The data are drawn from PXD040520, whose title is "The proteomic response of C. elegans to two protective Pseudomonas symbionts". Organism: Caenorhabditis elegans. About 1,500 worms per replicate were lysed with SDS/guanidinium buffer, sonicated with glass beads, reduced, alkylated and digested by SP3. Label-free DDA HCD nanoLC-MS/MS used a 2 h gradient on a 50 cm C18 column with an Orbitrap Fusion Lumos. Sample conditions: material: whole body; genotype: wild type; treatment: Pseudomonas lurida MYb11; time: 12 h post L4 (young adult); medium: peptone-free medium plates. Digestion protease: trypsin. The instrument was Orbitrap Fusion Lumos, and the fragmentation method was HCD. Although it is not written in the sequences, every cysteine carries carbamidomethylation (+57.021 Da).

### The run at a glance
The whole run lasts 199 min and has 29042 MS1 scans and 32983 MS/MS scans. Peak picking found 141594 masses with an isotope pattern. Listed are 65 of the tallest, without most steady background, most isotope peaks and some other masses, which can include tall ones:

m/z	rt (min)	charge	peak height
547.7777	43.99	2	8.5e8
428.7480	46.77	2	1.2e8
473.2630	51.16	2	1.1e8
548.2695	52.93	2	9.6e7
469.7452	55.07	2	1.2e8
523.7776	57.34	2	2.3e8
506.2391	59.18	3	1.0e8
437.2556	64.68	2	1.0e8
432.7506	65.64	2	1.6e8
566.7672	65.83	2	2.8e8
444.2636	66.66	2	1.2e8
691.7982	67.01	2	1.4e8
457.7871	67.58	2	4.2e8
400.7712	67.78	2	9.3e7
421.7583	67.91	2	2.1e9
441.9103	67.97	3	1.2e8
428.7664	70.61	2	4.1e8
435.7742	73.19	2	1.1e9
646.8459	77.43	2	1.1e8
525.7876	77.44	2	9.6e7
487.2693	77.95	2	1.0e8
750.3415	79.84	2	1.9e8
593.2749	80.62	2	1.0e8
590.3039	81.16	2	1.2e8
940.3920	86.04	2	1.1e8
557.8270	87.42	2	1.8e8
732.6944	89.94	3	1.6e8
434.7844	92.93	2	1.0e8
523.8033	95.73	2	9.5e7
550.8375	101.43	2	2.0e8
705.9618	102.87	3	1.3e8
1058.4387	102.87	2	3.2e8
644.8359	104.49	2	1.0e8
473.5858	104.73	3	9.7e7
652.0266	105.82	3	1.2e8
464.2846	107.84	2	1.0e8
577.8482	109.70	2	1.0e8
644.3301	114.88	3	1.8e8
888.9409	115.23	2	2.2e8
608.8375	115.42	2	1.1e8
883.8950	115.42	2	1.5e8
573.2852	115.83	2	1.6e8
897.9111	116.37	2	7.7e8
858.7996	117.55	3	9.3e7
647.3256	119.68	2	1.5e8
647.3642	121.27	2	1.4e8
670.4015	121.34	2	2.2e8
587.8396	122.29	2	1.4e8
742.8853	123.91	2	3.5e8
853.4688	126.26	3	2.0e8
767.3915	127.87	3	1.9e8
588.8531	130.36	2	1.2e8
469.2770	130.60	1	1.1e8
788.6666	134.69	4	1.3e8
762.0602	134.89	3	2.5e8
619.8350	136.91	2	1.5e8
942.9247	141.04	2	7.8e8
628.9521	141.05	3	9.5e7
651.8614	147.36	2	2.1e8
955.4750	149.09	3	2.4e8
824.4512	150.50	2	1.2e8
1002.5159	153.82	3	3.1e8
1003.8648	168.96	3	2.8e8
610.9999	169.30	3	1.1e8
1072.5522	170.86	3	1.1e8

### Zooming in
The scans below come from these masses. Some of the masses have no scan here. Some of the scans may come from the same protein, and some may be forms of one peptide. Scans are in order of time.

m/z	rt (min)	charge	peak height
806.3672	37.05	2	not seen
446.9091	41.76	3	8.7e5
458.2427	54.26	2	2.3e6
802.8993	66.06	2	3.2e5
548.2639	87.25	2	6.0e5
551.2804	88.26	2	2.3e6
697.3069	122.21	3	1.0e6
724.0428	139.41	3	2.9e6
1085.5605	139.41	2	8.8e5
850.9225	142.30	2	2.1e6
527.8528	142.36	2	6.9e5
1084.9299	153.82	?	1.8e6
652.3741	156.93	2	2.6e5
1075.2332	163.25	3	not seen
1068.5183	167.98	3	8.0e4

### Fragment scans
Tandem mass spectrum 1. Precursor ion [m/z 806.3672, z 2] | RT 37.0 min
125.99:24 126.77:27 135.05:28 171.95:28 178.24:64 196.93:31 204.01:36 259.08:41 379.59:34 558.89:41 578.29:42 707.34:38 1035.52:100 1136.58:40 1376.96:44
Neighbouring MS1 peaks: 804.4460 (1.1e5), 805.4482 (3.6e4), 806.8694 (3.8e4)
Best match: EM(+15.99)AQTSQIESTSQR
Match confidence: 0.90
From: Replication factor C subunit 3 (rfc-3, Q18547)
Explained peaks: y9 (1035.52); y5 (578.29); b2-H2O (259.08); y10 (1136.58); y6 (707.34)

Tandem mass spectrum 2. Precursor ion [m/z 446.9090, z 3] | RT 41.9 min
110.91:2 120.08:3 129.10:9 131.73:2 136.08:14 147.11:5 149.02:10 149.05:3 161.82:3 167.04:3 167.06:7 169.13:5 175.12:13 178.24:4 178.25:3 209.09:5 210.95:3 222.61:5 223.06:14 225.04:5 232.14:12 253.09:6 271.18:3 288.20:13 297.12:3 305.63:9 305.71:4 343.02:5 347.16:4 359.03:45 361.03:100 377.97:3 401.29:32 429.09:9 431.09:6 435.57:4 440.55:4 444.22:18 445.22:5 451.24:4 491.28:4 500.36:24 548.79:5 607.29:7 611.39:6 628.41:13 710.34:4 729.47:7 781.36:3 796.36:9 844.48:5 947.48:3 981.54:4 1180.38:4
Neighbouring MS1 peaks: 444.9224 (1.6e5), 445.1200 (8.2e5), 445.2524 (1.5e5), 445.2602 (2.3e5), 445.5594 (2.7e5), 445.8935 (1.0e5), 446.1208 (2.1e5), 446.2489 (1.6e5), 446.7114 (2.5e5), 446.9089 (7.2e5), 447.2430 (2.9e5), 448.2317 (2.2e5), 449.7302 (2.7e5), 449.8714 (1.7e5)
Best match: NKDHDTQVLIR
Match confidence: 0.99
From: L-type lectin-like domain-containing protein (ile-2, Q22170)
Explained peaks: y3 (401.29); y4 (500.36); y5 (628.41); y2 (288.20); y1 (175.12); b5^2 (305.63); y6 (729.47); y5-NH3 (611.39); y9^2 (548.79); y7 (844.48); y8 (981.54); y8^2 (491.28); y2-NH3 (271.18); b5-NH3^2 (297.12)

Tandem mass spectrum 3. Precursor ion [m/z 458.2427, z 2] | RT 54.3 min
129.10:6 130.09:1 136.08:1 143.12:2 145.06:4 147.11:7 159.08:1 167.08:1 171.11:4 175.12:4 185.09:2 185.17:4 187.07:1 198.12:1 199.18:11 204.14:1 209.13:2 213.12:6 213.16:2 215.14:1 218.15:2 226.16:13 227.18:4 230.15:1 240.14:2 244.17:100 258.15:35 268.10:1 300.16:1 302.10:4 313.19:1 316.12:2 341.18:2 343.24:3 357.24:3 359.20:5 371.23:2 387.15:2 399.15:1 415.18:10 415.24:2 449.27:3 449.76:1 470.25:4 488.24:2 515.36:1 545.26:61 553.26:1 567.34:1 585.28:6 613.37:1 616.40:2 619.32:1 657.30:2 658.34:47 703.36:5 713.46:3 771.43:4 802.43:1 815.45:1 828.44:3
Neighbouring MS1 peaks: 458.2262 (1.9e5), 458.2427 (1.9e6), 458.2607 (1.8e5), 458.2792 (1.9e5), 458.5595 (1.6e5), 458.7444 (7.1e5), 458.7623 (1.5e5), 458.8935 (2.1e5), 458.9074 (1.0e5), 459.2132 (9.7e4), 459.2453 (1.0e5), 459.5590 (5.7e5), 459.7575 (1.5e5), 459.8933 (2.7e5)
Best match: SGLIGEDPK
Match confidence: 0.99
From: UDP-glucose 4-epimerase (gale-1, Q564Q1)
Explained peaks: y2 (244.17); y5 (545.26); y6 (658.34); b3 (258.15); y2-H2O (226.16); int LI-CO (199.18); int IGED (415.18); y1 (147.11); y1-H2O (129.10); y3 (359.20); int LI (227.18); int GED (302.10); y7 (771.43); b2 (145.06); int GL (171.11); a4 (343.24); y4 (488.24); b4 (371.23); b3-H2O (240.14); int GL-CO (143.12); y3-H2O (341.18); int GE (187.07); a3 (230.15); int GEDP (399.15); y1-NH3 (130.09); int GE-CO (159.08); int IGE (300.16)

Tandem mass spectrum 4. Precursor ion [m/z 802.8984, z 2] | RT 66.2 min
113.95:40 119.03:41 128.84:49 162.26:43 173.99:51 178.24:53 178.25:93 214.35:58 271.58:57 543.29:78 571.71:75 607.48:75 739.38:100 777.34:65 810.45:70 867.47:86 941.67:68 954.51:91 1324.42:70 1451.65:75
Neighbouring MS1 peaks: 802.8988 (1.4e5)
Best match: SYEATVSGPVAPNNAK
Match confidence: 0.90
From: Chromo domain-containing protein cec-3 (cec-3, P45968)
Explained peaks: y10 (954.51); y9 (867.47); y5 (543.29); y8 (810.45); b8-H2O (777.34)

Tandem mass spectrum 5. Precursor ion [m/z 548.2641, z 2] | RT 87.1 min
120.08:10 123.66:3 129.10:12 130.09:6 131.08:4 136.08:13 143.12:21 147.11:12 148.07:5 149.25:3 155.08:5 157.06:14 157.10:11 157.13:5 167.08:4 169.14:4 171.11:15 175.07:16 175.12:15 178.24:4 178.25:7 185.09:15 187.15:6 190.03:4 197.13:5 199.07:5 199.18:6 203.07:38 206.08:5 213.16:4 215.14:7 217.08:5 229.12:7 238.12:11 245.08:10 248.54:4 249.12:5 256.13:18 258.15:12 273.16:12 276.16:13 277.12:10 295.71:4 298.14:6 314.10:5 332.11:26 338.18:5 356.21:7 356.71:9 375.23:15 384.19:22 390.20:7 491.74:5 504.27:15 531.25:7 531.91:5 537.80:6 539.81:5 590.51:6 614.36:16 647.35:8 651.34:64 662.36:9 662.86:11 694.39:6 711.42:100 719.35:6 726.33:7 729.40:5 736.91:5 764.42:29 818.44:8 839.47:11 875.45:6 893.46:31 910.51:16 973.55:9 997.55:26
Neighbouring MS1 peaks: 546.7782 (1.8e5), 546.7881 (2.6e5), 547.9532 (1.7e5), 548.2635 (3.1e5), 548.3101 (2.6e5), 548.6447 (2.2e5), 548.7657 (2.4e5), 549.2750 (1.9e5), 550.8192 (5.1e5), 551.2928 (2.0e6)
Best match: SDEIFEVEK
Match confidence: 0.99
From: Chromo domain-containing protein cec-3 (cec-3, P45968)
Explained peaks: y5 (651.34); b2 (203.07); y7 (893.46); y6 (764.42); b3 (332.11); a2 (175.07); y3 (375.23); y4 (504.27); y2 (276.16); y1-H2O (129.10); y2-H2O (258.15); y1 (147.11); imm. F (120.08); int EIF (390.20); y7-H2O (875.45); y1-NH3 (130.09); b3-H2O (314.10)

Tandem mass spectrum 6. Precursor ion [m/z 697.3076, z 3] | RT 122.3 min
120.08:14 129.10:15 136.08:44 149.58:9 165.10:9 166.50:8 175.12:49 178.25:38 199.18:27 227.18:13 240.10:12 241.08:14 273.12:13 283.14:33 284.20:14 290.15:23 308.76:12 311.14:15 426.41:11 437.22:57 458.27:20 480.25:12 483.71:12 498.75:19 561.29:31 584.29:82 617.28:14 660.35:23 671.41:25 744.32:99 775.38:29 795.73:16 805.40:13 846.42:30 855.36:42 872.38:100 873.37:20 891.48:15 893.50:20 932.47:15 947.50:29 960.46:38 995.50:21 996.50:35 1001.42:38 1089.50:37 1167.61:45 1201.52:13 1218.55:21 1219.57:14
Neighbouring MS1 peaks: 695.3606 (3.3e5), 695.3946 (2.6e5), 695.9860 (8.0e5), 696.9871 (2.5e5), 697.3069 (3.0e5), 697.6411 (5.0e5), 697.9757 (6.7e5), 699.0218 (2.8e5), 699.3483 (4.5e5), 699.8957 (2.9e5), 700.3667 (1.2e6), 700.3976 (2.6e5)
Best match: no reliable match

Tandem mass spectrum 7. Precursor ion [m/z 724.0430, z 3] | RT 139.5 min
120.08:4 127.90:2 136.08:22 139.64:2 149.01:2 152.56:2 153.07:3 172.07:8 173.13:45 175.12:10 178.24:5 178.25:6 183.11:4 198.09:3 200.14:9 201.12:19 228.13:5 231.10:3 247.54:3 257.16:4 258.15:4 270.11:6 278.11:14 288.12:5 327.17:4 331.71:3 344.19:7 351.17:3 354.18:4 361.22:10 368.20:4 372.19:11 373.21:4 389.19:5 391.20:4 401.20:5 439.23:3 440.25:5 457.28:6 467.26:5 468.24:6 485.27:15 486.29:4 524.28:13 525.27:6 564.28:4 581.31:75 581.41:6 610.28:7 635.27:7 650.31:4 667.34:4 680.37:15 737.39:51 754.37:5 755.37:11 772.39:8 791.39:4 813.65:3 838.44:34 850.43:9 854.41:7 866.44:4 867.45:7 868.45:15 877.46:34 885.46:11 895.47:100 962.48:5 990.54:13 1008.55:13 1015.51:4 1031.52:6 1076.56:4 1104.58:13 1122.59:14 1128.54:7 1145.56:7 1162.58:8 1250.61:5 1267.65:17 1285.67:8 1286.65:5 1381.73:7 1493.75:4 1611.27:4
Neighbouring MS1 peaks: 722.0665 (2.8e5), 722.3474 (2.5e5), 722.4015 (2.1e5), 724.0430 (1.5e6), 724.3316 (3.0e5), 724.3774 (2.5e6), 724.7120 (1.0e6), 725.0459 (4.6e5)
Best match: TVGNIGTEIYNLGTGVGYSVR
Match confidence: 0.99
From: UDP-glucose 4-epimerase (gale-1, Q564Q1)
Explained peaks: y9 (895.47); y5 (581.31); y7 (737.39); a2 (173.13); y9-H2O (877.46); y8 (838.44); imm. Y (136.08); b2 (201.12); y12-H2O (1267.65); y6 (680.37); b5 (485.27); b9-NH3 (868.45); y11 (1122.59); int YN (278.11); y10 (1008.55); y10-H2O (990.54); y4 (524.28); y11-H2O (1104.58); b4 (372.19); b9 (885.46); b8-NH3 (755.37); y3 (361.22); y1 (175.12); int NI-CO (200.14); b11 (1162.58); b8 (772.39); int GN (172.07); y12 (1285.67); y13-NH3 (1381.73); b9-H2O (867.45); b11-NH3 (1145.56); y3-NH3 (344.19); b6-NH3 (525.27); a5 (457.28); b10-NH3 (1031.52); int GTE-H2O (270.11); int IGTE (401.20); b5-H2O (467.26); b8-H2O (754.37); int GTE (288.12); int NI (228.13); y5-NH3 (564.28); int IYN (391.20); b4-H2O (354.18); b3 (258.15); b2-H2O (183.11); y2-NH3 (257.16); y9-H2O^2 (439.23); int TE (231.10)

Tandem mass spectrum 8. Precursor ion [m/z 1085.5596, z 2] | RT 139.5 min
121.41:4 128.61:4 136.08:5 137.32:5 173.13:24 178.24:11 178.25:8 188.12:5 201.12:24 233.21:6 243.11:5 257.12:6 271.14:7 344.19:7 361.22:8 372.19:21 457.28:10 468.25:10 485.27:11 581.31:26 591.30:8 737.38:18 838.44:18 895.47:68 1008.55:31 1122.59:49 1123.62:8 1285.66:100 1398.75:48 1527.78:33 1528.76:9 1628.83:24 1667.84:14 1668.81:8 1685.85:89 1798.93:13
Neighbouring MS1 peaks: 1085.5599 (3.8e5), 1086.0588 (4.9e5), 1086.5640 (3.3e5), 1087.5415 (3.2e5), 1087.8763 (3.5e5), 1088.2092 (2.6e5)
Same neutral mass as scan 7, at another charge and at about the same time. The peaks in common include scan 7's y3, y5, y7, y8, y9, y10, y11 and y12.
Best match: TVGNIGTEIYNLGTGVGYSVR
Match confidence: 0.99
From: UDP-glucose 4-epimerase (gale-1, Q564Q1)
Explained peaks: y12 (1285.66); y16 (1685.85); y9 (895.47); y11 (1122.59); y13 (1398.75); y14 (1527.78); y10 (1008.55); y5 (581.31); y15 (1628.83); b2 (201.12); a2 (173.13); b4 (372.19); y8 (838.44); y7 (737.38); y16-H2O (1667.84); y17 (1798.93); b5 (485.27); a5 (457.28); b5-NH3 (468.25); y16-NH3 (1668.81); y3 (361.22); y3-NH3 (344.19); int VGN (271.14); imm. Y (136.08)

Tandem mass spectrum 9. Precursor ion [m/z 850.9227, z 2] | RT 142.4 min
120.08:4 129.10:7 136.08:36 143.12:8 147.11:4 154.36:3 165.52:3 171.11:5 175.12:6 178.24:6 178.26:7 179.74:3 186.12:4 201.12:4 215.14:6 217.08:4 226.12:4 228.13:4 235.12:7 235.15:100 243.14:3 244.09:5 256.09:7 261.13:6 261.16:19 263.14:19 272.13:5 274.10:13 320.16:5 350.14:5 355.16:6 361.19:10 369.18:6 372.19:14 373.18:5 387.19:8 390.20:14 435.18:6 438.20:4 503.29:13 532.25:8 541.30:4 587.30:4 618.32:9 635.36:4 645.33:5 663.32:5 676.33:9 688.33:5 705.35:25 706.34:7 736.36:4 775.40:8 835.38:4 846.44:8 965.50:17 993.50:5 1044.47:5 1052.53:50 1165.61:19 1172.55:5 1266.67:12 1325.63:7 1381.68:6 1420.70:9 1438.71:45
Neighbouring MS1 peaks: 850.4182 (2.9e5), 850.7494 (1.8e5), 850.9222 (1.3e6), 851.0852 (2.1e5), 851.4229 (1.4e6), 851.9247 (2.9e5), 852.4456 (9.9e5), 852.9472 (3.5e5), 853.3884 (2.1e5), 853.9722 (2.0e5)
Best match: YVGDTLSIFSDIENK
Match confidence: 0.99
From: L-type lectin-like domain-containing protein (ile-2, Q22170)
Explained peaks: a2 (235.15); y9 (1052.53); y13 (1438.71); imm. Y (136.08); y6 (705.35); y10 (1165.61); y2 (261.16); b2 (263.14); y8 (965.50); y3-H2O (372.19); y3 (390.20); int GDT (274.10); y4 (503.29); y11 (1266.67); y5 (618.32); y13-H2O (1420.70); int GDTL (387.19); int GDT-H2O (256.09); y1-H2O (129.10); y12 (1381.68); int TL (215.14); b4 (435.18); int VGD (272.13); b3 (320.16); y6-NH3 (688.33); int FSD (350.14); y3-NH3 (373.18); int EN (244.09); imm. F (120.08); y7-NH3 (835.38); y1 (147.11); b7 (736.36); int DT (217.08); int LS (201.12); int IE (243.14)

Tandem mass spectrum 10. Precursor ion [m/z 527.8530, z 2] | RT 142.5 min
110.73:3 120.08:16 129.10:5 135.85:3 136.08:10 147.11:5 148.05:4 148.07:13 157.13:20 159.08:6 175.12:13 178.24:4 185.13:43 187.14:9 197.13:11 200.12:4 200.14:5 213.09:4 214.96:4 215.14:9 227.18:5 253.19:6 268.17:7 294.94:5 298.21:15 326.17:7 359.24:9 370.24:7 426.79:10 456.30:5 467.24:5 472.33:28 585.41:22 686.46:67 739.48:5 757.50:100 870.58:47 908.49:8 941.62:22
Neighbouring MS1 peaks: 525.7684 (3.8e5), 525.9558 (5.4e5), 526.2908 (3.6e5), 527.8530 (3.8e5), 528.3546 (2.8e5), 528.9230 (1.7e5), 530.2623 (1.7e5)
Best match: LAIATILALR
Match confidence: 0.99
From: Ethanolamine-phosphate phospho-lyase homolog 1 (eppl-1, P91408)
Explained peaks: y7 (757.50); y6 (686.46); y8 (870.58); b2 (185.13); y4 (472.33); y5 (585.41); y9 (941.62); a2 (157.13); b3 (298.21); y1 (175.12); int TI-H2O (197.13); y8-H2O^2 (426.79); int TI (215.14); int TI-CO (187.14); y3 (359.24); y7-H2O^2 (370.24); y7-H2O (739.48); int IL (227.18)

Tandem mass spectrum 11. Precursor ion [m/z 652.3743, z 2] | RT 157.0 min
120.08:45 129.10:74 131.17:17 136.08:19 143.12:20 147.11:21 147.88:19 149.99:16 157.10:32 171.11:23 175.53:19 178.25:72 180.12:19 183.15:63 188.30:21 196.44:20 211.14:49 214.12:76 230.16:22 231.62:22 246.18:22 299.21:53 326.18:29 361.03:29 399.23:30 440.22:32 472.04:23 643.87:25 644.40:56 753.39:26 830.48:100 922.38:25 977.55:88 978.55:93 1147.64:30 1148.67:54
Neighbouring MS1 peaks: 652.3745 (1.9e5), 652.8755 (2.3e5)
Best match: GVGLFWGIDLVK
Match confidence: 0.99
From: Ethanolamine-phosphate phospho-lyase homolog 1 (eppl-1, P91408)
Explained peaks: y7 (830.48); y8 isotope (978.55); y8 (977.55); b3 (214.12); a2 (129.10); y6 (644.40); imm. F (120.08); b2 (157.10); y10 (1147.64); prec-NH3^2 (643.87); int GL (171.11); y2 (246.18); y1 (147.11); int GL-CO (143.12)

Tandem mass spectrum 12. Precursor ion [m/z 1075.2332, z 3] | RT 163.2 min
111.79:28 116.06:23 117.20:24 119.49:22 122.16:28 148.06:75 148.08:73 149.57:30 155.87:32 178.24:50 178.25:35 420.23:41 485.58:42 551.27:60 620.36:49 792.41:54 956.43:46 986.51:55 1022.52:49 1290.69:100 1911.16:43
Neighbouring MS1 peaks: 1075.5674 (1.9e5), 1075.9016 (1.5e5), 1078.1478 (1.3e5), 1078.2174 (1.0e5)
Best match: AVGESVAKPLQYYSNNLVASLNLIQMCLK
Match confidence: 0.60
From: UDP-glucose 4-epimerase (gale-1, Q564Q1), if the peptide is right
Explained peaks: y11 (1290.69); y4 (551.27); y6 (792.41); y3 (420.23)

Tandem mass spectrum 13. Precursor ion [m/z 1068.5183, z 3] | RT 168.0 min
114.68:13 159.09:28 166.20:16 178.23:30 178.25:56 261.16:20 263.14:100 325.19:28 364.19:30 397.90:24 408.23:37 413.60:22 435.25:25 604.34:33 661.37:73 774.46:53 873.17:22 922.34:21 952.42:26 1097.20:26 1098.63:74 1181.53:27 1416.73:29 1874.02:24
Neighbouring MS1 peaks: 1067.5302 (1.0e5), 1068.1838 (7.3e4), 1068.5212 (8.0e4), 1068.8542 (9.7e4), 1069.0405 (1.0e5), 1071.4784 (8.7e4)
Best match: VTGSTGDLFGDGM(+15.99)AIWYTSEPNILGPVFGGK isolated at M+1
Match confidence: 0.60
From: L-type lectin-like domain-containing protein (ile-2, Q22170), if the peptide is right
Explained peaks: y11 (1098.63); y7 (661.37); y8 (774.46); y4 (408.23); y6 (604.34); imm. W (159.09); y3 (261.16)

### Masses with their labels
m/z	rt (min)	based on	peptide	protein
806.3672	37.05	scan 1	EM(+15.99)AQTSQIESTSQR	rfc-3
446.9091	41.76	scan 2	NKDHDTQVLIR	ile-2
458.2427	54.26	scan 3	SGLIGEDPK	gale-1
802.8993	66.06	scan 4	SYEATVSGPVAPNNAK	cec-3
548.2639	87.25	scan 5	SDEIFEVEK	cec-3
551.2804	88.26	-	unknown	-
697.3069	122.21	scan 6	unknown	-
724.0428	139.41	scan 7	TVGNIGTEIYNLGTGVGYSVR	gale-1
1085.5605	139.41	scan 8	TVGNIGTEIYNLGTGVGYSVR	gale-1
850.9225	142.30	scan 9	YVGDTLSIFSDIENK	ile-2
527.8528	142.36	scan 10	LAIATILALR	eppl-1
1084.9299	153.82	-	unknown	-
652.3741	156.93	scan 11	GVGLFWGIDLVK	eppl-1
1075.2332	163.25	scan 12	AVGESVAKPLQYYSNNLVASLNLIQMCLK (uncertain)	gale-1, if the peptide is right
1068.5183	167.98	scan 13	VTGSTGDLFGDGM(+15.99)AIWYTSEPNILGPVFGGK isolated at M+1 (uncertain)	ile-2, if the peptide is right

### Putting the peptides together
- Scans 2 and 9: 2 peptides of L-type lectin-like domain-containing protein (ile-2, Q22170). These scans cover residues 202-227 of its 347 residues. Scan 13 may belong here too.
- Scans 3, 7 and 8: 2 peptides of UDP-glucose 4-epimerase (gale-1, Q564Q1). These scans cover residues 195-203 and 261-281 of its 349 residues. Scan 12 may belong here too.
- Scans 4 and 5: 2 peptides of Chromo domain-containing protein cec-3 (cec-3, P45968). These scans cover residues 20-28 and 154-169 of its 339 residues.
- Scans 10 and 11: 2 peptides of Ethanolamine-phosphate phospho-lyase homolog 1 (eppl-1, P91408). These scans cover residues 390-401 and 412-421 of its 467 residues.